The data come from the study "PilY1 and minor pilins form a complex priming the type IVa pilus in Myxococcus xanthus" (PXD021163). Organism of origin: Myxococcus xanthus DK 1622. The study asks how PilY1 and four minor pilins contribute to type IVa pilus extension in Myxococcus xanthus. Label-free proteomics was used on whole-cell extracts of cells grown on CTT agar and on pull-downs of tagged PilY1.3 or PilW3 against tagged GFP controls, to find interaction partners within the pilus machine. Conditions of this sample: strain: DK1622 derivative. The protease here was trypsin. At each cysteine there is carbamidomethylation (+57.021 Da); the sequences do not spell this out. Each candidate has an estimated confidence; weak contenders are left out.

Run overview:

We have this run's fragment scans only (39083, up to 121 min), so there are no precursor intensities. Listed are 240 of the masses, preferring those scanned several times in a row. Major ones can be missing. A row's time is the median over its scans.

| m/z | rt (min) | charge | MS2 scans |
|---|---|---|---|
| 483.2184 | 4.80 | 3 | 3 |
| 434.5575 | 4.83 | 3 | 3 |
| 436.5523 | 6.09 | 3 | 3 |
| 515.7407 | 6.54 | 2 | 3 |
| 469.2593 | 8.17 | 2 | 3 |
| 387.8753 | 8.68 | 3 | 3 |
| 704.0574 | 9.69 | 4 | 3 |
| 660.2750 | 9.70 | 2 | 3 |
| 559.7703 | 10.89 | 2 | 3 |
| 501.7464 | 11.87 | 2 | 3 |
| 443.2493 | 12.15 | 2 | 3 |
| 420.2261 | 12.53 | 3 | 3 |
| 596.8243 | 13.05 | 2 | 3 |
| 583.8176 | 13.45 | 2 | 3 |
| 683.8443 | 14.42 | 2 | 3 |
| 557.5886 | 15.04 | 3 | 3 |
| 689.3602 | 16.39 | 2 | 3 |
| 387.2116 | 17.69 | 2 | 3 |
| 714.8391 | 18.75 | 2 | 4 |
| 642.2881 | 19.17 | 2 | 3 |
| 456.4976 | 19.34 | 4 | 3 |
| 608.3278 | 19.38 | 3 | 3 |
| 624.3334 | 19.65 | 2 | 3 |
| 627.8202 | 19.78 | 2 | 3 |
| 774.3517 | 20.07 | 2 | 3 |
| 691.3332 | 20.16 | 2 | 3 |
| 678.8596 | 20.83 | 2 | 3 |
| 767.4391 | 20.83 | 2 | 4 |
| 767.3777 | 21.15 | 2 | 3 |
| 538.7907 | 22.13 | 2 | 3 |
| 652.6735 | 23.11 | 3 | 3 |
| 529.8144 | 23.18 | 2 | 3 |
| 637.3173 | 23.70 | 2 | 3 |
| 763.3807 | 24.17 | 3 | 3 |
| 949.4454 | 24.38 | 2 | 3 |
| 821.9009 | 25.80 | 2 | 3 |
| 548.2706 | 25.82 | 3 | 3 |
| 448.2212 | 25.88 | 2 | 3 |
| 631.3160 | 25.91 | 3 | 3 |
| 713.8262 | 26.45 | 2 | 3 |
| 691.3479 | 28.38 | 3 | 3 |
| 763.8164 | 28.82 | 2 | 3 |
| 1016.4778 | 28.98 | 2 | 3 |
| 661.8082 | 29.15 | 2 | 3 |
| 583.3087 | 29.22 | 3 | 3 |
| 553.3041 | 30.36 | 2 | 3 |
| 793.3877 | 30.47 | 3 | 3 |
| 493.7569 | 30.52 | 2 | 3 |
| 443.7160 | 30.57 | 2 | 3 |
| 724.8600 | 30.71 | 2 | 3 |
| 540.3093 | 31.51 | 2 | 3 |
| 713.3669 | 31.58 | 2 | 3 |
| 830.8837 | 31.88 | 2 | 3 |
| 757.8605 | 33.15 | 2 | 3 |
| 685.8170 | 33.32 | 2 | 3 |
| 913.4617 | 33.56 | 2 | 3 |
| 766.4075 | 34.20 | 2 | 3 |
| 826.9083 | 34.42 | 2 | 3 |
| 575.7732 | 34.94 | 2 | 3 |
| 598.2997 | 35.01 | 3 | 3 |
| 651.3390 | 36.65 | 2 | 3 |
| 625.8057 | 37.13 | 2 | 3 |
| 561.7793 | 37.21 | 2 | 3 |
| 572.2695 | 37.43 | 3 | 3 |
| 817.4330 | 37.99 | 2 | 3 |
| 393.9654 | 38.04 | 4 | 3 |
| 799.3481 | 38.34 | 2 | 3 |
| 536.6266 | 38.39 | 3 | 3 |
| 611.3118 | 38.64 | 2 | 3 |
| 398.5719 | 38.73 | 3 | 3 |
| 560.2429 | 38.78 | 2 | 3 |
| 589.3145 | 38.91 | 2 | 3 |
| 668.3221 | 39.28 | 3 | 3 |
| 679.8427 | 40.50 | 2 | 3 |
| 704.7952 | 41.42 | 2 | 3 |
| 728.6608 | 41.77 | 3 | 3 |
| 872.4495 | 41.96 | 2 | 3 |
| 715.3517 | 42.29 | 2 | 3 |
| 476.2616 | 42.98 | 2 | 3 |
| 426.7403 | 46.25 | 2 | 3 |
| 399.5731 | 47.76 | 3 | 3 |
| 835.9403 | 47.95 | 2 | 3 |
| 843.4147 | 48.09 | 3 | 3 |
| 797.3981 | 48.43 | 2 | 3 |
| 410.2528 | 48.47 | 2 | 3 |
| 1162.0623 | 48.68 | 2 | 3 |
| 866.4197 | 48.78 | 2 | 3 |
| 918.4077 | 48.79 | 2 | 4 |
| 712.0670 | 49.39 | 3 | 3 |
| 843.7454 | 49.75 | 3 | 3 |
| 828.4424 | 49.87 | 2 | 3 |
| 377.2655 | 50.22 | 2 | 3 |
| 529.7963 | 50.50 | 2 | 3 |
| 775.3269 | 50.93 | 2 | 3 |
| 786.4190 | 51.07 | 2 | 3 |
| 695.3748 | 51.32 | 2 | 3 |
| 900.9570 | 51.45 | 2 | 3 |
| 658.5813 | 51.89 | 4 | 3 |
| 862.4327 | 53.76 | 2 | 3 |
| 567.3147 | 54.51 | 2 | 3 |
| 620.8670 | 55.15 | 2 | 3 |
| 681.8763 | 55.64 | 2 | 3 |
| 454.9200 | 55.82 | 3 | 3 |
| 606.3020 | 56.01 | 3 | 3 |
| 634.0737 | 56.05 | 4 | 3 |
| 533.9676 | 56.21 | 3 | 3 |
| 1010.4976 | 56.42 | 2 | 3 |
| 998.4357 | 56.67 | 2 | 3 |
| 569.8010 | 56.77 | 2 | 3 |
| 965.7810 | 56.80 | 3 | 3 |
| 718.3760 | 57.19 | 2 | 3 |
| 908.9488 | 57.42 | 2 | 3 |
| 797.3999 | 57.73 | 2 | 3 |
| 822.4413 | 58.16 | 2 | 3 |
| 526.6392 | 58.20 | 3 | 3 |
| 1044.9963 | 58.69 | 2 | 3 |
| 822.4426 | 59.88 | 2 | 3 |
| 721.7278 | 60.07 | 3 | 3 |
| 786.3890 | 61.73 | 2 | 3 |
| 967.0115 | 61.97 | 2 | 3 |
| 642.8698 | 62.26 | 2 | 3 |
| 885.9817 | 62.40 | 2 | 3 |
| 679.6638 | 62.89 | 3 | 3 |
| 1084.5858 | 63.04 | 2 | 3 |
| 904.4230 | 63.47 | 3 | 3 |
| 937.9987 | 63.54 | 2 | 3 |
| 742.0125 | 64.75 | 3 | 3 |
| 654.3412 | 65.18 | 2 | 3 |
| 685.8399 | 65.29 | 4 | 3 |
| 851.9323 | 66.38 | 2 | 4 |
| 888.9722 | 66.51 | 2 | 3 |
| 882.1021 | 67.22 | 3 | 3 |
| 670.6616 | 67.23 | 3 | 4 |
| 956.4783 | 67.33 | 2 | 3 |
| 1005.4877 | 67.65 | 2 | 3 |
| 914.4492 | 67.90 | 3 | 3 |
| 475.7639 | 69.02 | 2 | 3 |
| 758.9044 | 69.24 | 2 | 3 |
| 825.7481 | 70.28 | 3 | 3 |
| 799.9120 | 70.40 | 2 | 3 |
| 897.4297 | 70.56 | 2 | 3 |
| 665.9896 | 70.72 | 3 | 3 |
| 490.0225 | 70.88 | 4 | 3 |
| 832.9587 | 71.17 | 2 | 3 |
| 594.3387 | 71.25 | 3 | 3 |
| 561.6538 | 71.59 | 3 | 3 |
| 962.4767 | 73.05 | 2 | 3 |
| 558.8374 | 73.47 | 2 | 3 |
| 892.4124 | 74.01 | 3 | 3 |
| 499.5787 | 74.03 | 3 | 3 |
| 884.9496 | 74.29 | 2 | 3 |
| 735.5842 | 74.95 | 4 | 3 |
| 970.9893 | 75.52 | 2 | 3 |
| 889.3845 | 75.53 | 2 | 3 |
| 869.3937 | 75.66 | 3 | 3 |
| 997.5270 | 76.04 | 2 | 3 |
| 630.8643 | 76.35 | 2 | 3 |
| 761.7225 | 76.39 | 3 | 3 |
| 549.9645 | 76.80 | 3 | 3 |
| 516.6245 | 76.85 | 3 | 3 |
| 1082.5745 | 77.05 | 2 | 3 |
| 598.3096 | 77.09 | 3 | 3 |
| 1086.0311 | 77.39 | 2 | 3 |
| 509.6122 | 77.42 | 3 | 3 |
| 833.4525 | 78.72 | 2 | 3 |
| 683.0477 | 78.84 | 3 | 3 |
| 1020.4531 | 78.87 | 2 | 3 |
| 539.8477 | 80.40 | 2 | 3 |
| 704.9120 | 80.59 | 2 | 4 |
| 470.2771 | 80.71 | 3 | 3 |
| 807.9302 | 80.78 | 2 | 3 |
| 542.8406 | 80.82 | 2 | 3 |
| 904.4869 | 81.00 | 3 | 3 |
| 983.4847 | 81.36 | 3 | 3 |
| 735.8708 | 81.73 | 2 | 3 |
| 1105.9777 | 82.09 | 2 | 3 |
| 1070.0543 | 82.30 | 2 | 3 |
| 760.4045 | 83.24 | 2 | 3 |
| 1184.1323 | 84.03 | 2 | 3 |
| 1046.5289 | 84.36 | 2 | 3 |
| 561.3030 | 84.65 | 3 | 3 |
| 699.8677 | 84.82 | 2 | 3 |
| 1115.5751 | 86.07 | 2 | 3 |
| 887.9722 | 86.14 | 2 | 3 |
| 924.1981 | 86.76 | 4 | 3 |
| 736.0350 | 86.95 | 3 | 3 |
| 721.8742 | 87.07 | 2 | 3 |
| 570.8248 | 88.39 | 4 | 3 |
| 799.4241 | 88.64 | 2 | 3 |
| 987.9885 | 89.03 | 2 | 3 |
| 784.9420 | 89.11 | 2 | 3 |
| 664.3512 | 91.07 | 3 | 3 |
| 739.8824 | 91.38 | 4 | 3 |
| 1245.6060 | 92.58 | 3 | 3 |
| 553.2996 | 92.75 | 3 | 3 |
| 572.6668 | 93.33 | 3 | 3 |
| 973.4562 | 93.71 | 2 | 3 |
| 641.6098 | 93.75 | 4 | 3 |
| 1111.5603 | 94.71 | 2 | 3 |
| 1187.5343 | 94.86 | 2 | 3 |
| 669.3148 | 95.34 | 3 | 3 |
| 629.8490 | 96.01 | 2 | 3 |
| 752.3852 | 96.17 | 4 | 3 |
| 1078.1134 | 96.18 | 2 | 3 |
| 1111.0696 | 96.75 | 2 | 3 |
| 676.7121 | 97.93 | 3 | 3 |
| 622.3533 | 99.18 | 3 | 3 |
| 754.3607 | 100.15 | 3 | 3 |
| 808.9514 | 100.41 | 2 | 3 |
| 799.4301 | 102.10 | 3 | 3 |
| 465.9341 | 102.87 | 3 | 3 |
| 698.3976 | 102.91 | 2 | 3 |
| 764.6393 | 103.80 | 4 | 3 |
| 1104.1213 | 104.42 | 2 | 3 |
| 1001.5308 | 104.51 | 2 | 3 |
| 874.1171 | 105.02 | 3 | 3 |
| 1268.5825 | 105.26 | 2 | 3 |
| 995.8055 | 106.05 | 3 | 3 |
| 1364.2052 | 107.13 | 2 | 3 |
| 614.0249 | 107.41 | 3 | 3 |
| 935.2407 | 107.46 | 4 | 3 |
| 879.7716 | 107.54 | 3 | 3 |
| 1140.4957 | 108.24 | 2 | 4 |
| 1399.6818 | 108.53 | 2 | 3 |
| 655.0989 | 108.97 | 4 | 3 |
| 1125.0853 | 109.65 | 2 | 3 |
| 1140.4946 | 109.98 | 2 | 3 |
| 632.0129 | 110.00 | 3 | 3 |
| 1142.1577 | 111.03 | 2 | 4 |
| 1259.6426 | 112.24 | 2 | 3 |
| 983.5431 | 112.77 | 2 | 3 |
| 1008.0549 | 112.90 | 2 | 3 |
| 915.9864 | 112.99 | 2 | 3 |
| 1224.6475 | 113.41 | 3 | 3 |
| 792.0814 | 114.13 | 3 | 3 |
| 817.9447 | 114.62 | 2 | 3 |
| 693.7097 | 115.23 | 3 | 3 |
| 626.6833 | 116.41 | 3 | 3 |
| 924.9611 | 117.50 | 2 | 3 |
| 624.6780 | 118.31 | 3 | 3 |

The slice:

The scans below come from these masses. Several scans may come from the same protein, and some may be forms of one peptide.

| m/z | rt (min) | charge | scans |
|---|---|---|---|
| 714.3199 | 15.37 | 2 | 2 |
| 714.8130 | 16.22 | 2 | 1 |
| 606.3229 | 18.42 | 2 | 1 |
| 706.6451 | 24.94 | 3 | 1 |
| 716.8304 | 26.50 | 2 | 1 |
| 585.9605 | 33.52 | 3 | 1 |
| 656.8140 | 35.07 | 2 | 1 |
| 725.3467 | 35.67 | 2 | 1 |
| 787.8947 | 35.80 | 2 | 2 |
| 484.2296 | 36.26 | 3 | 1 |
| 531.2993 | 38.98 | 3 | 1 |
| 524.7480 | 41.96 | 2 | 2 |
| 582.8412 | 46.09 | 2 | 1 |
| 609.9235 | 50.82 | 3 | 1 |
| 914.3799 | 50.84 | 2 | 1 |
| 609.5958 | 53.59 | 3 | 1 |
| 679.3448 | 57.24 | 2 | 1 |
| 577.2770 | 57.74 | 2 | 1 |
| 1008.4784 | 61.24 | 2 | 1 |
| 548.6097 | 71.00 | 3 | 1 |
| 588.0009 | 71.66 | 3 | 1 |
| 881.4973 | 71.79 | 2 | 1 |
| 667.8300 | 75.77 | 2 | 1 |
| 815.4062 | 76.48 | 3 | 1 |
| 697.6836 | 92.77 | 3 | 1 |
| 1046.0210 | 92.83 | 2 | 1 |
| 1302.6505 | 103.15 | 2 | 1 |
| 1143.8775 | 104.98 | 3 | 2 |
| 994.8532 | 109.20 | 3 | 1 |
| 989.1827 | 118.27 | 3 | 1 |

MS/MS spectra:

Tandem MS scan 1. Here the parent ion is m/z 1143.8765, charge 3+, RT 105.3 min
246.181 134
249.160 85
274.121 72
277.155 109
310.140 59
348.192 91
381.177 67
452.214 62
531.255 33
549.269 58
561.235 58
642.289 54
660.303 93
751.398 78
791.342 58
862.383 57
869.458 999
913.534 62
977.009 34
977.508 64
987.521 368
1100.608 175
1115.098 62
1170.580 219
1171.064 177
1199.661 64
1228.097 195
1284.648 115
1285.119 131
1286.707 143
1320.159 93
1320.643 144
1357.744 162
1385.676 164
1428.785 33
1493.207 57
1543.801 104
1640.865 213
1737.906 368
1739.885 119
Candidates: {"AAMATDVMAIN[Deamidated]GSGADITFTRPMWAGNVFADVK": 0.45, "AAMATDVMAINGSGADITFTRPMWAGN[Deamidated]VFADVK": 0.20}
Source protein: Electron transfer flavoprotein subunit alpha (etfA, Q1CZW7), if the peptide is right
Peaks accounted for under the best match:
  1170.580 y(22)²⁺
  1228.097 y(23)²⁺
  1385.676 y(26)²⁺
  246.181 y(2)
  1284.648 y(24)²⁺
  660.303 b(7)
  1320.159 y(25)²⁺
  274.121 b(3)
  977.508 y(17)²⁺+i
  561.235 b(6)
  791.342 b(8)
  862.383 b(9)
  642.289 b(7)-H2O
  977.009 y(17)²⁺

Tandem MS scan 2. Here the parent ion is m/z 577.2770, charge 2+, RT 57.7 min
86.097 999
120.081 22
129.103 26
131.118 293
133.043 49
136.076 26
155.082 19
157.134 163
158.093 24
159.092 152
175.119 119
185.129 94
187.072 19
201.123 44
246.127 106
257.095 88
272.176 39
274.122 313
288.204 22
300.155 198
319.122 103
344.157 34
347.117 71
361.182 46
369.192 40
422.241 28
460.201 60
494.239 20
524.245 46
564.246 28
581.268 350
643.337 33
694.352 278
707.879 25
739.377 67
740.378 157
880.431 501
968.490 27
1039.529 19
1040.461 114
Candidates: {"ICWLGYGER": 0.99}
Source protein: Urocanate hydratase (hutU, Q1D4A7)
Peaks accounted for:
  86.097 L/I immonium
  880.431 y(7)
  581.268 y(5)
  274.122 b(2)
  694.352 y(6)
  159.092 W immonium
  175.119 y(1)
  1040.461 y(8)
  246.127 a(2)
  319.122 internal CW-CO
  347.117 internal CW
  460.201 b(3)
  133.043 C(cam) immonium
  361.182 y(3)
  524.245 y(4)
  344.157 y(3)-NH3
  564.246 y(5)-NH3
  136.076 Y immonium
  158.093 y(1)-NH3
  187.072 internal GE

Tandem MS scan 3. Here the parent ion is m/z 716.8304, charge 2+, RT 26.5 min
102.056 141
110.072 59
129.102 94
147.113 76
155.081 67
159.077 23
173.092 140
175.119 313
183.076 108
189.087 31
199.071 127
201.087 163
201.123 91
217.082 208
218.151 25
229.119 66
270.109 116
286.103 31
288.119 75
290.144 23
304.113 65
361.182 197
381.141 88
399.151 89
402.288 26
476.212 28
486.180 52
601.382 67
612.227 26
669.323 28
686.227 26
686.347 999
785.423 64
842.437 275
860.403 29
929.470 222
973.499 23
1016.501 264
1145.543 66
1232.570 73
Candidates: {"EASESSGVPLDADR": 0.99}
Source protein: Metallo-beta-lactamase family protein (MXAN_5359, Q1D1G4)
Peaks accounted for:
  686.347 y(6)
  175.119 y(1)
  842.437 y(8)
  1016.501 y(10)
  929.470 y(9)
  217.082 internal SE
  361.182 y(3)
  201.087 b(2)
  102.056 a(1)
  173.092 a(2)
  199.071 internal SE-H2O
  270.109 b(3)-H2O
  183.076 b(2)-H2O
  201.123 internal LD-CO
  399.151 b(4)-H2O
  288.119 b(3)
  1232.570 y(12)
  229.119 internal LD
  1145.543 y(11)
  304.113 internal SES
  785.423 y(7)
  486.180 b(5)-H2O
  286.103 internal SES-H2O
  189.087 internal SE-CO
  476.212 y(4)
  669.323 y(6)-NH3
  159.077 internal AS
  290.144 y(2)

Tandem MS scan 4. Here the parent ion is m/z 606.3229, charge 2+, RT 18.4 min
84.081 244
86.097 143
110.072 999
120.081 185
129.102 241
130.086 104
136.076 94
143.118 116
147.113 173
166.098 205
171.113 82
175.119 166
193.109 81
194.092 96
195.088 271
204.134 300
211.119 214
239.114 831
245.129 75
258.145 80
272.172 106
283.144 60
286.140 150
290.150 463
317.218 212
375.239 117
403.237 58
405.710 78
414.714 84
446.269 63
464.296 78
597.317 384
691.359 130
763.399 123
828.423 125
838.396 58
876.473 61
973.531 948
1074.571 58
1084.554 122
Candidates: {"HTPLSTETAVR": 0.99}
Source protein: Metallo-beta-lactamase family protein (MXAN_5359, Q1D1G4)
Peaks accounted for:
  110.072 H immonium
  973.531 y(9)
  239.114 b(2)
  597.317 parent-H2O²⁺
  211.119 a(2)
  175.119 y(1)
  86.097 L/I immonium
  763.399 y(7)
  143.118 internal AV-CO
  171.113 internal AV
  446.269 y(4)
  876.473 y(8)
  1074.571 y(10)

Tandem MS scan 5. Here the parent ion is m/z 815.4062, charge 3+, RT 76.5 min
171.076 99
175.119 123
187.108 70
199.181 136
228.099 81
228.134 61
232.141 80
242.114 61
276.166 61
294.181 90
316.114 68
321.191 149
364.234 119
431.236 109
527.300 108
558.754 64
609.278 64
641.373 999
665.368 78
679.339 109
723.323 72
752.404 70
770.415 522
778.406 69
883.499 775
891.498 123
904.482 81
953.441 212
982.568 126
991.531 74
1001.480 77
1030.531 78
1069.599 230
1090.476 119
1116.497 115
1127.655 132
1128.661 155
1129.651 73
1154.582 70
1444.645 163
Candidates: {"LIHYPDDFDTSASVIEPLAQGR": 0.99}
Source protein: Metallo-beta-lactamase family protein (MXAN_5359, Q1D1G4)
Peaks accounted for:
  641.373 y(6)
  883.499 y(8)
  770.415 y(7)
  1069.599 y(10)
  1444.645 b(13)-H2O
  321.191 y(6)²⁺
  199.181 a(2)
  982.568 y(9)
  175.119 y(1)
  364.234 b(3)
  1116.497 b(9)
  431.236 y(4)
  527.300 b(4)
  232.141 y(2)
  1001.480 b(8)
  187.108 internal SV
  752.404 y(7)-H2O
  609.278 b(10)²⁺
  558.754 b(9)²⁺

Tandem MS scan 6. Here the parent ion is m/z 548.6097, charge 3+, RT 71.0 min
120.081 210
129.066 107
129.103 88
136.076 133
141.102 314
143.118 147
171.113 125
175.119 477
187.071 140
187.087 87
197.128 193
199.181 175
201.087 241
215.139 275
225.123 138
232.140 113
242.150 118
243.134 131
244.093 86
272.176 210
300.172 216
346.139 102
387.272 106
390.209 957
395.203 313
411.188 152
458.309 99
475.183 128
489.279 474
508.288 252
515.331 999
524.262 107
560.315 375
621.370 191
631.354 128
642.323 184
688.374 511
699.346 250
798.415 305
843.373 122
Candidates: {"EIEGLADDLGAAVGASR": 0.90}
Source protein: Electron transfer flavoprotein subunit alpha (etfA, Q1CZW7)
Peaks accounted for:
  390.209 y(4)
  688.374 y(8)
  175.119 y(1)
  489.279 y(5)
  560.315 y(6)
  215.139 a(2)
  411.188 b(4)-H2O
  143.118 internal GL-CO
  187.071 internal EG
  225.123 b(2)-H2O
  243.134 b(2)
  631.354 y(7)
  171.113 internal GL
  843.373 b(8)
  242.150 internal GLA
  129.066 internal GA

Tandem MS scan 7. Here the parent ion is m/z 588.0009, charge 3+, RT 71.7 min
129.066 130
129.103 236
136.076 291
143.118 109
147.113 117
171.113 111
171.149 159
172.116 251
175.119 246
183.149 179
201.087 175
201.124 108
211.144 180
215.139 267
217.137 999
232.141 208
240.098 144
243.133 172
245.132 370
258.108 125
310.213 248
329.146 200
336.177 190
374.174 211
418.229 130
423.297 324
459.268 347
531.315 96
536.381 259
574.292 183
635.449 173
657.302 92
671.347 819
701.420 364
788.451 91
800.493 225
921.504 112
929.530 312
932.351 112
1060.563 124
Candidates: {"PIVLIVAEQQPDGNLR": 0.99}
Source protein: Electron transfer flavoprotein subunit alpha (etfA, Q1CZW7)
Peaks accounted for:
  671.347 y(6)
  459.268 y(4)
  423.297 b(4)
  536.381 b(5)
  310.213 b(3)
  175.119 y(1)
  329.146 internal AEQ
  336.177 y(6)²⁺
  574.292 y(5)
  211.144 b(2)
  183.149 a(2)
  635.449 b(6)

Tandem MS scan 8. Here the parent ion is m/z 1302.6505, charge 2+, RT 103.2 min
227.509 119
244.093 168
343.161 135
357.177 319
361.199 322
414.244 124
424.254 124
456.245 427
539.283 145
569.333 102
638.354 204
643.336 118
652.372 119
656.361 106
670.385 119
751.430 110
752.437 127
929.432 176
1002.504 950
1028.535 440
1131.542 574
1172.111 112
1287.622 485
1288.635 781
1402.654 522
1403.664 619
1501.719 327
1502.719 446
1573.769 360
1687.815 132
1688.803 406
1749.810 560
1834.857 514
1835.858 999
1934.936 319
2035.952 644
Candidates: no reliable match

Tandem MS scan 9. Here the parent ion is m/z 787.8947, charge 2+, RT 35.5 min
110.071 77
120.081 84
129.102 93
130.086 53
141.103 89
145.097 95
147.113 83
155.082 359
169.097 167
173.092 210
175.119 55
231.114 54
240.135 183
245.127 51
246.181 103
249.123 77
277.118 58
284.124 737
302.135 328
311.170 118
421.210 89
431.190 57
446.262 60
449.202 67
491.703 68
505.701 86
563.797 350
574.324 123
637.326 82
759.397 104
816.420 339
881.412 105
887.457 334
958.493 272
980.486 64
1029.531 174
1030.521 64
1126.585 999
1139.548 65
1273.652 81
Candidates: {"ATEFPAAAGGQGAAEVK": 0.99}
Source protein: Electron transfer flavoprotein subunit alpha (etfA, Q1CZW7)
Peaks accounted for:
  1126.585 y(13)
  284.124 b(3)-H2O
  155.082 b(2)-H2O
  563.797 y(13)²⁺
  816.420 y(9)
  887.457 y(10)
  302.135 b(3)
  958.493 y(11)
  173.092 b(2)
  240.135 internal PAA
  1029.531 y(12)
  169.097 internal PA
  574.324 y(6)
  311.170 internal PAAA
  759.397 y(8)
  246.181 y(2)
  145.097 a(2)
  129.102 y(1)-H2O
  141.103 internal PA-CO
  421.210 a(4)
  120.081 F immonium
  147.113 y(1)
  637.326 y(14)²⁺
  1273.652 y(14)
  249.123 internal EF-CO
  449.202 b(4)
  446.262 y(4)
  277.118 internal EF
  431.190 b(4)-H2O
  130.086 y(1)-NH3
  245.127 internal FP

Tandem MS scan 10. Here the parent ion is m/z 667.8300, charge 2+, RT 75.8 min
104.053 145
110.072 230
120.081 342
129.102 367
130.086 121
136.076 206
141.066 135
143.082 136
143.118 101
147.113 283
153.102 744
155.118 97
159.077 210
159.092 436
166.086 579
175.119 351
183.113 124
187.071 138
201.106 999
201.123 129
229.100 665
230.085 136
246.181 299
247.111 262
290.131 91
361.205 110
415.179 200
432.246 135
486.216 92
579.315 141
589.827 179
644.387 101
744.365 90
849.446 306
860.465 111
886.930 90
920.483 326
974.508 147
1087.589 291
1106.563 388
Candidates: {"PMWAGNVFADVK": 0.99}
Source protein: Electron transfer flavoprotein subunit alpha (etfA, Q1CZW7)
Peaks accounted for:
  201.106 a(2)
  229.100 b(2)
  159.092 W immonium
  1106.563 y(10)
  129.102 y(1)-H2O
  120.081 F immonium
  920.483 y(9)
  849.446 y(8)
  246.181 y(2)
  147.113 y(1)
  159.077 internal AD-CO
  415.179 b(3)
  104.053 M immonium
  579.315 y(5)
  187.071 internal AD
  432.246 y(4)
  130.086 y(1)-NH3
  361.205 y(3)
  486.216 b(4)

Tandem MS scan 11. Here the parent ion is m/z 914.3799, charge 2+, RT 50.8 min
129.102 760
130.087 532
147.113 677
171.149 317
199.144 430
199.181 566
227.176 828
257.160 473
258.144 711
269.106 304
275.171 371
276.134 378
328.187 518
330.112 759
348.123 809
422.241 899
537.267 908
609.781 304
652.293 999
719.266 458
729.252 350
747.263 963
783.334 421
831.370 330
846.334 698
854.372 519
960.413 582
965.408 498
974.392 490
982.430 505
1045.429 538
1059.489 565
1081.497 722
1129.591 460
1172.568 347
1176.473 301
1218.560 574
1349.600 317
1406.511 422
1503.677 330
Candidates: {"ESMMMHVQAMN[Deamidated]DFQK": 0.99}
Source protein: Urocanate hydratase (hutU, Q1D4A7)
Peaks accounted for:
  652.293 y(5)
  747.263 b(6)
  537.267 y(4)
  422.241 y(3)
  348.123 b(3)
  129.102 y(1)-H2O
  330.112 b(3)-H2O
  1081.497 y(9)
  258.144 y(2)-NH3
  846.334 b(7)
  147.113 y(1)
  1218.560 y(10)
  1045.429 b(9)
  130.087 y(1)-NH3
  854.372 y(7)
  982.430 y(8)
  965.408 y(8)-NH3
  974.392 b(8)
  257.160 y(2)-H2O
  719.266 a(6)
  1406.511 b(12)
  783.334 y(6)
  276.134 internal FQ
  275.171 y(2)
  729.252 b(6)-H2O
  1349.600 y(11)
  609.781 y(10)²⁺
  269.106 internal MH
  1176.473 b(10)

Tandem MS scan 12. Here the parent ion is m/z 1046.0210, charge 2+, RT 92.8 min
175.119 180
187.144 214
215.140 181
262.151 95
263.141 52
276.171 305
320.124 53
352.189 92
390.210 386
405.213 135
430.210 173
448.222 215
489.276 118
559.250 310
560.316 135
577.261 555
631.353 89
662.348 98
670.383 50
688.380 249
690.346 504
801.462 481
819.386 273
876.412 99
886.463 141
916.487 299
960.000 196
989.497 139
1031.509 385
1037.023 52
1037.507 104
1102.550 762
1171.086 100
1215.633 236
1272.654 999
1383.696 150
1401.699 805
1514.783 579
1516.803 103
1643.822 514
Relative to scan 6, the neutral mass is about 447.22 Da heavier. Recurring here: that scan's y(1), y(4), y(5), y(6), y(7) and y(8). Moved by the same mass: scan 6's b(2) to 690.346 (b(6) here).
Candidates: {"GDFKEIEGLADDLGAAVGASR": 0.99}
Source protein: Electron transfer flavoprotein subunit alpha (etfA, Q1CZW7)
Peaks accounted for:
  1272.654 y(14)
  1401.699 y(15)
  1102.550 y(12)
  1514.783 y(16)
  577.261 b(5)
  1643.822 y(17)
  690.346 b(6)
  801.462 y(9)
  390.210 y(4)
  1031.509 y(11)
  559.250 b(5)-H2O
  276.171 internal FK
  916.487 y(10)
  819.386 b(7)
  688.380 y(8)
  1215.633 y(13)
  448.222 b(4)
  960.000 y(19)²⁺
  175.119 y(1)
  430.210 b(4)-H2O
  1383.696 y(15)-H2O
  886.463 y(18)²⁺
  989.497 b(9)
  560.316 y(6)
  405.213 internal FKE
  489.276 y(5)
  1037.507 parent-NH3²⁺
  876.412 b(8)
  662.348 a(6)
  262.151 y(2)
  631.353 y(7)
  320.124 b(3)
  1037.023 parent-H2O²⁺

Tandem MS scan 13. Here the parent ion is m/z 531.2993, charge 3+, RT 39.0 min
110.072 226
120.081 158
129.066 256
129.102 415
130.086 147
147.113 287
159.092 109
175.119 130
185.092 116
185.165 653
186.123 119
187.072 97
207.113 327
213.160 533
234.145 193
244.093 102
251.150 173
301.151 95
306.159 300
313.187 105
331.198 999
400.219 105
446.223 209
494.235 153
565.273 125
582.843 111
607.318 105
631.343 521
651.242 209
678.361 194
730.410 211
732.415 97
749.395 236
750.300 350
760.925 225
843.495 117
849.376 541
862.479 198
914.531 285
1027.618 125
Candidates: {"AGGELHIALVGKDPSK": 0.99}
Source protein: Electron transfer flavoprotein subunit alpha (etfA, Q1CZW7)
Peaks accounted for:
  331.198 y(3)
  185.165 internal LV-CO
  213.160 internal LV
  631.343 y(6)
  129.102 y(1)-H2O
  147.113 y(1)
  914.531 y(9)
  129.066 b(2)
  749.395 b(8)
  110.072 H immonium
  760.925 y(15)²⁺
  730.410 y(7)
  446.223 y(4)
  862.479 b(9)
  678.361 b(7)
  234.145 y(2)
  251.150 internal LH
  130.086 y(1)-NH3
  1027.618 y(10)
  565.273 b(6)
  186.123 internal GK
  843.495 y(8)
  185.092 internal PS
  582.843 y(11)²⁺
  313.187 y(3)-H2O
  400.219 internal VGKD
  244.093 internal GGE
  732.415 y(14)²⁺
  187.072 internal GE
  301.151 internal GKD

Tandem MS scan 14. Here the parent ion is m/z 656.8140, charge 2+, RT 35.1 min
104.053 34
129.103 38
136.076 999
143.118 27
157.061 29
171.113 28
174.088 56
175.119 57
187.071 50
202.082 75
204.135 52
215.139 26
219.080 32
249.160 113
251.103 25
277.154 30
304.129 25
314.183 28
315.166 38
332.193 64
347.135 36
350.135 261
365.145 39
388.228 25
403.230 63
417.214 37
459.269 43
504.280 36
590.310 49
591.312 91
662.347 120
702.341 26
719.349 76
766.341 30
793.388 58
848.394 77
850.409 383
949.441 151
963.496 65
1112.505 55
Candidates: {"ADYIGMASTAQGK": 0.99}
Source protein: Electron transfer flavoprotein subunit alpha (etfA, Q1CZW7)
Peaks accounted for:
  136.076 Y immonium
  850.409 y(9)
  350.135 b(3)
  662.347 y(7)
  249.160 internal YI-CO
  591.312 y(6)
  963.496 y(10)
  332.193 y(3)
  403.230 y(4)
  793.388 y(8)
  204.135 y(2)
  187.071 b(2)
  315.166 y(3)-NH3
  129.103 y(1)-H2O
  504.280 y(5)
  104.053 M immonium
  277.154 internal YI
  314.183 y(3)-H2O
  171.113 internal IG
  143.118 internal IG-CO
Probable second peptide in the scan: NSYTEEMAAAAR (2+), giving y(1) 175.119, b(2) 202.082, b(3) 365.145, y(4) 388.228, y(5) 459.269, y(6) 590.310, y(7) 719.349, y(8) 848.394, y(9) 949.441, y(10) 1112.505

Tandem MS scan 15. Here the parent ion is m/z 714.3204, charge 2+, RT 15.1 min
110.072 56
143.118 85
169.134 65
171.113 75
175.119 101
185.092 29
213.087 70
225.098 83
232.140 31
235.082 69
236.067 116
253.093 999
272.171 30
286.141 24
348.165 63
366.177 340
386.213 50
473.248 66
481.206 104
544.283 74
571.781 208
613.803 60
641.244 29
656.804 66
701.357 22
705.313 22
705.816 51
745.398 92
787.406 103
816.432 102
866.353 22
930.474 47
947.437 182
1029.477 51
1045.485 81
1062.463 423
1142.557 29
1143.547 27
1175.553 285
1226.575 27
Candidates: {"DHLDCGSVASPNR": 0.99}
Source protein: Urocanate hydratase (hutU, Q1D4A7)
Peaks accounted for:
  253.093 b(2)
  1062.463 y(10)
  366.177 b(3)
  1175.553 y(11)
  947.437 y(9)
  481.206 b(4)
  787.406 y(8)
  175.119 y(1)
  225.098 a(2)
  544.283 y(5)
  235.082 b(2)-H2O
  656.804 y(12)²⁺
  473.248 y(4)
  348.165 b(3)-H2O
  110.072 H immonium
  705.816 parent-NH3²⁺
  386.213 y(3)
  185.092 internal SP
  641.244 b(5)
  866.353 b(8)-H2O
  705.313 parent-H2O²⁺
Probable second peptide in the scan: AVDPDNAGANTQVR (2+), giving b(2) 171.113, b(3) 286.141, y(7) 745.398, y(8) 816.432, y(9) 930.474, y(11) 1142.557

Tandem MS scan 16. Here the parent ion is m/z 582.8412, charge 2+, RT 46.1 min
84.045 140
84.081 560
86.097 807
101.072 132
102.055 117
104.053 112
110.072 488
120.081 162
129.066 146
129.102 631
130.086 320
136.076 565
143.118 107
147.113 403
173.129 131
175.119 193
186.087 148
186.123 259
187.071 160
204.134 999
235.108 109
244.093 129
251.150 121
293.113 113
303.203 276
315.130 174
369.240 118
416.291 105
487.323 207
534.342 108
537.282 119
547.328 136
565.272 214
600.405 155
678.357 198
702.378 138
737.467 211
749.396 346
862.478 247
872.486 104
Compared with scan 13, the neutral mass is about 427.21 Da lighter. Recurring here: scan 13's b(2), b(6), b(7), b(8), b(9) and y(1). Shifted by that mass: scan 13's y(6) to 204.134 (y(2) here), y(7) to 303.203 (y(3) here), y(8) to 416.291 (y(4) here), y(9) to 487.323 (y(5) here), y(10) to 600.405 (y(6) here).
Candidates: {"AGGELHIALVGK": 0.99}
Source protein: Electron transfer flavoprotein subunit alpha (etfA, Q1CZW7)
Peaks accounted for:
  204.134 y(2)
  86.097 L/I immonium
  129.102 y(1)-H2O
  84.081 K-NH3 immonium
  110.072 H immonium
  147.113 y(1)
  749.396 b(8)
  130.086 y(1)-NH3
  303.203 y(3)
  186.123 y(2)-H2O
  862.478 b(9)
  565.272 b(6)
  737.467 y(7)
  487.323 y(5)
  678.357 b(7)
  315.130 b(4)
  187.071 internal GE
  600.405 y(6)
  186.087 b(3)
  129.066 b(2)
  84.045 E-H2O immonium
  101.072 a(2)
  244.093 internal GGE
  251.150 internal LH
  537.282 a(6)
  369.240 y(7)²⁺
  102.055 E immonium
  416.291 y(4)

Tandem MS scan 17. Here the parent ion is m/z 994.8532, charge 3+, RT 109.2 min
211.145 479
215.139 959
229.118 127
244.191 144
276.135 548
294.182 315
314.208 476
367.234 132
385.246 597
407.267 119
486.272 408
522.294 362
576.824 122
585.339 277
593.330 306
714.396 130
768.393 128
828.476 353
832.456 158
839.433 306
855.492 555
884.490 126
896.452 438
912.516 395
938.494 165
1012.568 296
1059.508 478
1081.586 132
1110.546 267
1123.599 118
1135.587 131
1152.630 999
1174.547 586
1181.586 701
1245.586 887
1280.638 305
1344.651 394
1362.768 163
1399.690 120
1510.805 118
Candidates: {"TIVAINKDPEAPIFQVADYGM[Oxidation]VADLFK via the M+1 peak": 0.99}
Source protein: Electron transfer flavoprotein subunit alpha (etfA, Q1CZW7)
Peaks accounted for:
  1152.630 b(11)
  215.139 b(2)
  1245.586 y(11)
  1181.586 y(11)-CH4SO
  385.246 b(4)
  1174.547 y(10)
  855.492 b(8)
  276.135 internal FQ
  211.145 internal PI
  1059.508 y(9)
  314.208 b(3)
  896.452 y(8)
  486.272 internal PIFQ
  1344.651 y(12)
  522.294 y(4)
  294.182 y(2)
  593.330 y(5)
  839.433 y(7)
  585.339 internal PIFQV
  1110.546 y(10)-CH4SO
  1362.768 b(13)
  832.456 y(8)-CH4SO
  367.234 b(4)-H2O
  1081.586 b(10)
  1135.587 b(11)-NH3
  229.118 internal DL
  576.824 b(11)²⁺
  407.267 y(3)

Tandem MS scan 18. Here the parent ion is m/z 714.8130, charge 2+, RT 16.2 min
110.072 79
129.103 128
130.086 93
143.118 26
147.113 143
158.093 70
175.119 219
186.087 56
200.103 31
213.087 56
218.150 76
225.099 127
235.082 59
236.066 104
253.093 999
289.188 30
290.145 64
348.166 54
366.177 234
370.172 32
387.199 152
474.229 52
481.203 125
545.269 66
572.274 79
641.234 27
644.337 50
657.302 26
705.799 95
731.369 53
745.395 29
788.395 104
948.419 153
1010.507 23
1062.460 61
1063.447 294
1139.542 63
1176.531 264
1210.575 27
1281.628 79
Against scan 15, the neutral mass is about 0.99 Da heavier. The peaks in common include scan 15's b(2), b(3), b(4), b(5) and y(1). Moved by the same mass: that scan's y(3) to 387.199, y(4) to 474.229, y(5) to 545.269, y(8) to 788.395, y(9) to 948.419.
Candidates: {"DHLDCGSVASPN[Deamidated]R": 0.99}
Source protein: Urocanate hydratase (hutU, Q1D4A7)
Peaks accounted for:
  253.093 b(2)
  1063.447 y(10)
  1176.531 y(11)
  366.177 b(3)
  175.119 y(1)
  948.419 y(9)
  387.199 y(3)
  225.099 a(2)
  481.203 b(4)
  788.395 y(8)
  705.799 parent-H2O²⁺
  110.072 H immonium
  158.093 y(1)-NH3
  545.269 y(5)
  290.145 y(2)
  235.082 b(2)-H2O
  213.087 internal PN[Deamidated]
  348.166 b(3)-H2O
  731.369 y(7)
  474.229 y(4)
  644.337 y(6)
  370.172 y(3)-NH3
  641.234 b(5)
  657.302 y(12)²⁺

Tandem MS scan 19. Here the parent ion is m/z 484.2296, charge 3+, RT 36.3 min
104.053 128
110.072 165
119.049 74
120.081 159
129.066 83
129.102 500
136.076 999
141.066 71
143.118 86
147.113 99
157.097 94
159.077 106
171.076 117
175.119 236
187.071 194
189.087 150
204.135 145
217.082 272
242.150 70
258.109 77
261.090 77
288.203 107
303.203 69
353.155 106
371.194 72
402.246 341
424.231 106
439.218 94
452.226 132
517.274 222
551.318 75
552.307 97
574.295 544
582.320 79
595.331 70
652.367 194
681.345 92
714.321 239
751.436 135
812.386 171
Candidates: {"AGSHVFDYGN[Deamidated]NLR": 0.95}
Source protein: Urocanate hydratase (hutU, Q1D4A7)
Peaks accounted for:
  136.076 Y immonium
  574.295 y(5)
  402.246 y(3)
  714.321 b(7)
  175.119 y(1)
  517.274 y(4)
  110.072 H immonium
  120.081 F immonium
  452.226 b(5)
  288.203 y(2)
  353.155 b(4)
  424.231 a(5)
  129.066 b(2)

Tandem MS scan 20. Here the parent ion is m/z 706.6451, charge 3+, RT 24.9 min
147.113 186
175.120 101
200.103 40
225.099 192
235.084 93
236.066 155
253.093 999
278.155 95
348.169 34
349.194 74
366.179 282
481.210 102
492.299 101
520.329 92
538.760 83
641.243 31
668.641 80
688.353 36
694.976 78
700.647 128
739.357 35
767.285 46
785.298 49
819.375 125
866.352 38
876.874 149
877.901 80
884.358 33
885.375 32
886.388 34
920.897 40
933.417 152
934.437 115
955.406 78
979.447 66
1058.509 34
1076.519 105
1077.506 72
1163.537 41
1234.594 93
Against scan 18, the neutral mass is about 689.30 Da heavier. Recurring here: scan 18's b(2), b(3), b(4) and b(5). Moved by the same mass: scan 18's y(2) to 979.447 (y(8) here), y(3) to 1076.519 (y(9) here), y(4) to 1163.537 (y(10) here), y(5) to 1234.594 (y(11) here).
Candidates: {"DHLDCGSVASPN[Deamidated]RETEAMK": 0.95}
Source protein: Urocanate hydratase (hutU, Q1D4A7)
Peaks accounted for:
  253.093 b(2)
  366.179 b(3)
  225.099 a(2)
  147.113 y(1)
  933.417 y(17)²⁺
  876.874 y(16)²⁺
  700.647 parent-H2O³⁺
  819.375 y(15)²⁺
  1076.519 y(9)
  481.210 b(4)
  278.155 y(2)
  1234.594 y(11)
  235.084 b(2)-H2O
  538.760 y(9)²⁺
  955.406 b(9)
  349.194 y(3)
  979.447 y(8)
  785.298 b(7)
  767.285 b(7)-H2O
  1163.537 y(10)
  920.897 b(17)²⁺
  866.352 b(8)-H2O
  739.357 y(14)²⁺
  348.169 b(3)-H2O
  1058.509 y(9)-H2O
  884.358 b(8)
  885.375 b(16)²⁺
  641.243 b(5)

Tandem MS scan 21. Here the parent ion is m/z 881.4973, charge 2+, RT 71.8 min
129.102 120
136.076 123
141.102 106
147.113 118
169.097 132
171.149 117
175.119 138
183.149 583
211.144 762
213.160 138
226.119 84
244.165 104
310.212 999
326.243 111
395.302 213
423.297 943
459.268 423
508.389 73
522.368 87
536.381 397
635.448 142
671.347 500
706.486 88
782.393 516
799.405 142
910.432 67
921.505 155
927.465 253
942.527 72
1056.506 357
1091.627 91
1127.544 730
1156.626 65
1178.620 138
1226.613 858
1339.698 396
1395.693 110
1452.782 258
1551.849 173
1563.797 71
Same neutral mass as scan 7, at another charge and at about the same time. Recurring here: scan 7's b(2), b(3), b(4), b(5), b(6), y(1), y(4) and y(6).
Candidates: {"PIVLIVAEQQPDGNLR": 0.99}
Source protein: Electron transfer flavoprotein subunit alpha (etfA, Q1CZW7)
Peaks accounted for:
  310.212 b(3)
  423.297 b(4)
  1226.613 y(11)
  211.144 b(2)
  1127.544 y(10)
  183.149 a(2)
  671.347 y(6)
  459.268 y(4)
  536.381 b(5)
  1339.698 y(12)
  1056.506 y(9)
  1452.782 y(13)
  927.465 y(8)
  395.302 a(4)
  1551.849 y(14)
  635.448 b(6)
  799.405 y(7)
  175.119 y(1)
  213.160 internal IV
  326.243 internal IVL
  706.486 b(7)
  226.119 internal QP
  508.389 a(5)
  910.432 y(8)-NH3

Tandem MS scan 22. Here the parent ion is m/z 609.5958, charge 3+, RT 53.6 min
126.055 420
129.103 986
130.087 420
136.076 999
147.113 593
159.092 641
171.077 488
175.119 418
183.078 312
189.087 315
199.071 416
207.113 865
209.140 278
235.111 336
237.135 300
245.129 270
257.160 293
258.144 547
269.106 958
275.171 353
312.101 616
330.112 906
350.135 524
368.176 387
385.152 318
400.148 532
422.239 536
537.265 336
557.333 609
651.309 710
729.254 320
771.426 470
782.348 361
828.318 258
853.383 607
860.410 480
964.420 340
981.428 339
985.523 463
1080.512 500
Compared with scan 11, the neutral mass is about 0.98 Da lighter. Shared peaks include scan 11's y(1), y(2), y(3) and y(4). Moved by the same mass: that scan's y(5) to 651.309, y(6) to 782.348, y(7) to 853.383, y(9) to 1080.512.
Candidates: {"ESMMMHVQAMNDFQK": 0.99}
Source protein: Urocanate hydratase (hutU, Q1D4A7)
Peaks accounted for:
  129.103 y(1)-H2O
  330.112 b(3)-H2O
  651.309 y(5)
  853.383 y(7)
  147.113 y(1)
  258.144 y(2)-NH3
  422.239 y(3)
  400.148 internal MMH
  1080.512 y(9)
  130.087 y(1)-NH3
  199.071 b(2)-H2O
  368.176 internal MHV
  782.348 y(6)
  275.171 y(2)
  964.420 y(8)-NH3
  537.265 y(4)
  729.254 b(6)-H2O
  189.087 a(2)
  257.160 y(2)-H2O
  828.318 b(7)-H2O

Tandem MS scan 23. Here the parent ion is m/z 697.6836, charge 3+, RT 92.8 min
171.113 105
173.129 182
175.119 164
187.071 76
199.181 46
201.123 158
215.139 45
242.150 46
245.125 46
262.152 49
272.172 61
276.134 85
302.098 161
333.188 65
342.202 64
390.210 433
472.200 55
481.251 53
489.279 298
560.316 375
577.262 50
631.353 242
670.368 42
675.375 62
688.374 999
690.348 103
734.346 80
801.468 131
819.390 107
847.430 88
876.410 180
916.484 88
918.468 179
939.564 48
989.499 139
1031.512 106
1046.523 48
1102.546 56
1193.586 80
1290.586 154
Same neutral mass as scan 12, in a different charge state and at about the same time. Shared peaks include scan 12's y(4), y(5), y(6), y(7), y(8), y(10), y(11) and y(12).
Candidates: {"GDFKEIEGLADDLGAAVGASR": 0.99}
Source protein: Electron transfer flavoprotein subunit alpha (etfA, Q1CZW7)
Peaks accounted for:
  688.374 y(8)
  390.210 y(4)
  560.316 y(6)
  489.279 y(5)
  631.353 y(7)
  876.410 b(8)
  175.119 y(1)
  302.098 internal ADD
  1290.586 b(12)
  989.499 b(9)
  819.390 b(7)
  1031.512 y(11)
  171.113 internal GL
  690.348 b(6)
  916.484 y(10)
  187.071 internal EG
  333.188 y(3)
  1102.546 y(12)
  577.262 b(5)
  262.152 y(2)
  242.150 internal GLA
  245.125 y(2)-NH3
  670.368 y(8)-H2O
Probable second peptide in the scan: TVFQALEDAFPR (2+), giving b(2) 201.123, y(2) 272.172, y(6) 734.346, y(7) 847.430, y(8) 918.468, y(9) 1046.523

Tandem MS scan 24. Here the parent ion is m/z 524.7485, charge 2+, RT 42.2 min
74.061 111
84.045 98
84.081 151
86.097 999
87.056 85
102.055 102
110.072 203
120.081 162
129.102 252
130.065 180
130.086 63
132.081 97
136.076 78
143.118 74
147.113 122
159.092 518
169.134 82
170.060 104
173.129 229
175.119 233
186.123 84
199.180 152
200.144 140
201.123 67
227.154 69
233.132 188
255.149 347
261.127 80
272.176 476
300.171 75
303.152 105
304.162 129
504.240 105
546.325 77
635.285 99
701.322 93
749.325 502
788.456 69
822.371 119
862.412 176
Candidates: {"WLNMAEER": 0.99}
Source protein: Urocanate hydratase (hutU, Q1D4A7)
Peaks accounted for:
  86.097 L/I immonium
  159.092 W immonium
  749.325 y(6)
  272.176 a(2)
  175.119 y(1)
  862.412 y(7)
  304.162 y(2)
  504.240 y(4)
  102.055 E immonium
  635.285 y(5)
  84.045 E-H2O immonium
  87.056 N immonium
  300.171 b(2)

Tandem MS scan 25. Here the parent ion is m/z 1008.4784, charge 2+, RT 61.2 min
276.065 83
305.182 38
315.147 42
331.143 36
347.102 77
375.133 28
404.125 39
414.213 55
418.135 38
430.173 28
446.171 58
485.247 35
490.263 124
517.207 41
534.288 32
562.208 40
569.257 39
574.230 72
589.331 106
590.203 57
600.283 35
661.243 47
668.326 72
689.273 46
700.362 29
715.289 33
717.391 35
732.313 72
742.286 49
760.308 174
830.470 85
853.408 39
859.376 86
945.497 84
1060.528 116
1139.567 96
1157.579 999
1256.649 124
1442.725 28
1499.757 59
Candidates: {"AVCDAGWVPN[Deamidated]DLQVGQTGK": 0.99}
Source protein: Electron transfer flavoprotein subunit alpha (etfA, Q1CZW7)
Peaks accounted for:
  1157.579 y(11)
  760.308 b(7)
  1256.649 y(12)
  490.263 y(5)
  1060.528 y(10)
  589.331 y(6)
  1139.567 y(11)-H2O
  859.376 b(8)
  830.470 y(8)
  945.497 y(9)
  276.065 internal CD
  347.102 internal CDA
  732.313 a(7)
  574.230 b(6)
  668.326 internal PN[Deamidated]DLQV
  1499.757 y(14)
  446.171 b(4)
  414.213 internal AGWV
  315.147 internal AGW
  517.207 b(5)
  404.125 internal CDAG
  569.257 internal PN[Deamidated]DLQ
  305.182 y(3)
  331.143 b(3)
  717.391 y(7)
  700.362 y(7)-NH3
  430.173 internal DAGW
  1442.725 y(13)
  375.133 internal VCD

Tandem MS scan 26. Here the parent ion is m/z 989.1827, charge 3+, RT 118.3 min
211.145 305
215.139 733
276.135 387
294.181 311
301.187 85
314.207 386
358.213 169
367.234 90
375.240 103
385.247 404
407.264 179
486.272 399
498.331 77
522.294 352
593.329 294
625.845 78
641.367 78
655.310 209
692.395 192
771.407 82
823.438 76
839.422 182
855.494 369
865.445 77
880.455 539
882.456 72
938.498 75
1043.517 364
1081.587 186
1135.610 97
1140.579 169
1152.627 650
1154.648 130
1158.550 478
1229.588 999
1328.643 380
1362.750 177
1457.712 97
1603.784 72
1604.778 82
Candidates: {"TIVAINKDPEAPIFQVADYGMVADLFK": 0.99}
Source protein: Electron transfer flavoprotein subunit alpha (etfA, Q1CZW7)
Peaks accounted for:
  1229.588 y(11)
  215.139 b(2)
  1152.627 b(11)
  880.455 y(8)
  1158.550 y(10)
  385.247 b(4)
  486.272 internal PIFQ
  276.135 internal FQ
  314.207 b(3)
  1328.643 y(12)
  855.494 b(8)
  1043.517 y(9)
  522.294 y(4)
  294.181 y(2)
  211.145 internal PI
  593.329 y(5)
  692.395 y(6)
  1081.587 b(10)
  407.264 y(3)
  1362.750 b(13)
  358.213 internal PIF
  1135.610 b(11)-NH3
  367.234 b(4)-H2O
  1604.778 y(14)+i
  498.331 b(5)
  823.438 y(7)
  1603.784 y(14)

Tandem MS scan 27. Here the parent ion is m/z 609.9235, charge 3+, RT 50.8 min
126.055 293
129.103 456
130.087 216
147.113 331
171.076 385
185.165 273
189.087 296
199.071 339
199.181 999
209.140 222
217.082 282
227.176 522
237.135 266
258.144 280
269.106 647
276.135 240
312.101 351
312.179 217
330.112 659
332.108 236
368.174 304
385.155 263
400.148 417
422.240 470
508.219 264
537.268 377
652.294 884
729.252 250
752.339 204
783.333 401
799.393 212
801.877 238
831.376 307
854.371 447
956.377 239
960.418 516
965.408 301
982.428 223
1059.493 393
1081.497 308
The same neutral mass as scan 11, in a different charge state and at about the same time. Shared peaks include that scan's y(1), y(3), y(4), y(5), y(6), y(7), y(8) and y(9).
Candidates: {"ESMMMHVQAMN[Deamidated]DFQK": 0.99}
Source protein: Urocanate hydratase (hutU, Q1D4A7)
Peaks accounted for:
  652.294 y(5)
  330.112 b(3)-H2O
  269.106 internal MH
  422.240 y(3)
  129.103 y(1)-H2O
  854.371 y(7)
  400.148 internal MMH
  783.333 y(6)
  537.268 y(4)
  199.071 b(2)-H2O
  147.113 y(1)
  1081.497 y(9)
  368.174 internal MHV
  965.408 y(8)-NH3
  189.087 a(2)
  217.082 b(2)
  258.144 y(2)-NH3
  237.135 internal HV
  729.252 b(6)-H2O
  276.135 internal FQ
  956.377 b(8)-H2O
  982.428 y(8)
  209.140 internal HV-CO
  130.087 y(1)-NH3

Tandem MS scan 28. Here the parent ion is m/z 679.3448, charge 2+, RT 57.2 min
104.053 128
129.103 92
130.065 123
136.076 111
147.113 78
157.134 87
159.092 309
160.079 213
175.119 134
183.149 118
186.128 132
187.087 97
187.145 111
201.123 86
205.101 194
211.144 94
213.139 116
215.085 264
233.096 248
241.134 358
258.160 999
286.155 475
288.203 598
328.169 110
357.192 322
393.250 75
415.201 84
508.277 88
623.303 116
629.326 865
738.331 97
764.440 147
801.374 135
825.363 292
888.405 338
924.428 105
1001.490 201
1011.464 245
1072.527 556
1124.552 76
Candidates: {"WVALSGDPEDIR": 0.99}
Source protein: Urocanate hydratase (hutU, Q1D4A7)
Peaks accounted for:
  258.160 a(2)
  629.326 y(5)
  288.203 y(2)
  1072.527 y(10)
  286.155 b(2)
  888.405 y(8)
  357.192 b(3)
  159.092 W immonium
  1001.490 y(9)
  801.374 y(7)
  175.119 y(1)
  201.123 internal LS

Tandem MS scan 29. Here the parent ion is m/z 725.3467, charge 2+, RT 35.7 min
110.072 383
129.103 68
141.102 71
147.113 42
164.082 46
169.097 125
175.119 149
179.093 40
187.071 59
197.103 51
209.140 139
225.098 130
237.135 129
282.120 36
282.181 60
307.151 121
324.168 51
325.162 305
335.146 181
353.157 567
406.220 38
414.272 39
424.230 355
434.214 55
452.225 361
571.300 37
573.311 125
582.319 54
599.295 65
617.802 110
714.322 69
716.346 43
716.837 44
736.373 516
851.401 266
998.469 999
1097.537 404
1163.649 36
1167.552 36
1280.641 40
Relative to scan 19, the neutral mass is about 0.99 Da lighter. Shared peaks include that scan's b(4), b(5), b(7) and y(1). Moved by the same mass: that scan's y(5) to 573.311.
Candidates: {"AGSHVFDYGNNLR": 0.99}
Source protein: Urocanate hydratase (hutU, Q1D4A7)
Peaks accounted for:
  998.469 y(8)
  353.157 b(4)
  736.373 y(6)
  1097.537 y(9)
  110.072 H immonium
  452.225 b(5)
  424.230 a(5)
  325.162 a(4)
  851.401 y(7)
  335.146 b(4)-H2O
  175.119 y(1)
  209.140 internal HV-CO
  225.098 internal SH
  237.135 internal HV
  573.311 y(5)
  617.802 y(10)²⁺
  714.322 b(7)
  599.295 b(6)
  434.214 b(5)-H2O
  197.103 internal SH-CO
  324.168 internal SHV
  716.837 parent-NH3²⁺
  716.346 parent-H2O²⁺
  571.300 a(6)
  282.120 internal GSH

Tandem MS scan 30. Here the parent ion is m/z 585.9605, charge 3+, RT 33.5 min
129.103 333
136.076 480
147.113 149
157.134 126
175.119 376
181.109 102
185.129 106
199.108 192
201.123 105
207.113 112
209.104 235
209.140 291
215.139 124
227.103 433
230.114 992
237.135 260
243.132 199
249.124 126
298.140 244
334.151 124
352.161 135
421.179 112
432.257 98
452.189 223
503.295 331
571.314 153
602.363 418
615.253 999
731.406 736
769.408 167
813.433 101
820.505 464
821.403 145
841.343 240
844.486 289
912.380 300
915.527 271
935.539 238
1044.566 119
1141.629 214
Candidates: {"HADAGYPEAIEVAKER": 0.99}
Source protein: Urocanate hydratase (hutU, Q1D4A7)
Peaks accounted for:
  615.253 b(6)
  731.406 y(6)
  136.076 Y immonium
  227.103 internal PE
  602.363 y(5)
  175.119 y(1)
  503.295 y(4)
  912.380 b(9)
  844.486 y(7)
  915.527 y(8)
  298.140 internal PEA
  841.343 b(8)
  209.104 b(2)
  452.189 b(5)
  1141.629 y(10)
  243.132 internal IE
  199.108 internal PE-CO
  571.314 y(10)²⁺
  157.134 internal AI-CO
  215.139 internal IE-CO
  1044.566 y(9)
  421.179 b(8)²⁺
  185.129 internal AI
  181.109 a(2)
  432.257 y(3)

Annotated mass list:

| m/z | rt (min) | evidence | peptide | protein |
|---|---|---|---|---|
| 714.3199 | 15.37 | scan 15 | DHLDCGSVASPNR | hutU |
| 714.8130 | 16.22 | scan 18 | DHLDCGSVASPN[Deamidated]R | hutU |
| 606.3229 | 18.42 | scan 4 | HTPLSTETAVR | Metallo-beta-lactamase family protein (Q1D1G4) |
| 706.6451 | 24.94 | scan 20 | DHLDCGSVASPN[Deamidated]RETEAMK | hutU |
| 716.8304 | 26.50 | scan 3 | EASESSGVPLDADR | Metallo-beta-lactamase family protein (Q1D1G4) |
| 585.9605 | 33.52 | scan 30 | HADAGYPEAIEVAKER | hutU |
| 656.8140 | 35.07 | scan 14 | ADYIGMASTAQGK | etfA |
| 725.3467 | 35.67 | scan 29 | AGSHVFDYGNNLR | hutU |
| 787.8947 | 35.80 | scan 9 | ATEFPAAAGGQGAAEVK | etfA |
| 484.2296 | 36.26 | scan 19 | AGSHVFDYGN[Deamidated]NLR | hutU |
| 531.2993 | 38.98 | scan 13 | AGGELHIALVGKDPSK | etfA |
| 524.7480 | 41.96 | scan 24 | WLNMAEER | hutU |
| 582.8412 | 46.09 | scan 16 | AGGELHIALVGK | etfA |
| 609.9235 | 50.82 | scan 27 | ESMMMHVQAMN[Deamidated]DFQK | hutU |
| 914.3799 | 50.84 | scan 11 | ESMMMHVQAMN[Deamidated]DFQK | hutU |
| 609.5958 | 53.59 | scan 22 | ESMMMHVQAMNDFQK | hutU |
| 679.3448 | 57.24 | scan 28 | WVALSGDPEDIR | hutU |
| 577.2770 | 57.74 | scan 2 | ICWLGYGER | hutU |
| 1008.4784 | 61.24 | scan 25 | AVCDAGWVPN[Deamidated]DLQVGQTGK | etfA |
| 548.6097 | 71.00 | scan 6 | EIEGLADDLGAAVGASR | etfA |
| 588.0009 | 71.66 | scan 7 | PIVLIVAEQQPDGNLR | etfA |
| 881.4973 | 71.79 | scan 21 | PIVLIVAEQQPDGNLR | etfA |
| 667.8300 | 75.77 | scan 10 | PMWAGNVFADVK | etfA |
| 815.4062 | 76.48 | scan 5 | LIHYPDDFDTSASVIEPLAQGR | Metallo-beta-lactamase family protein (Q1D1G4) |
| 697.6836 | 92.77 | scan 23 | GDFKEIEGLADDLGAAVGASR | etfA |
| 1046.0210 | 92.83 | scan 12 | GDFKEIEGLADDLGAAVGASR | etfA |
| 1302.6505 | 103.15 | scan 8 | unknown | - |
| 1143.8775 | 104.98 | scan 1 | AAMATDVMAIN[Deamidated]GSGADITFTRPMWAGNVFADVK (only a guess) | etfA, if the peptide is right |
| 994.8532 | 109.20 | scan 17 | TIVAINKDPEAPIFQVADYGM[Oxidation]VADLFK via the M+1 peak | etfA |
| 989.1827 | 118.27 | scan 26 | TIVAINKDPEAPIFQVADYGMVADLFK | etfA |

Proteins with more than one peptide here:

- Scans 2, 11, 15, 18, 19, 20, 22, 24, 27, 28, 29 and 30: 8 peptides of Urocanate hydratase (hutU, Q1D4A7). These scans cover residues 295-322, 357-368, 387-394, 404-412, 437-455 and 527-542 of its 551 residues.
- Scans 3, 4 and 5: 3 peptides of Metallo-beta-lactamase family protein (MXAN_5359, Q1D1G4). These scans cover residues 46-59, 134-144 and 223-244 of its 248 residues.
- Scans 6, 7, 9, 10, 12, 13, 14, 16, 17, 21, 23, 25 and 26: 10 peptides of Electron transfer flavoprotein subunit alpha (etfA, Q1CZW7). These scans cover residues 2-17, 34-49, 91-103, 136-147, 159-175, 216-255 and 282-308 of its 321 residues. Scan 1 may belong here too.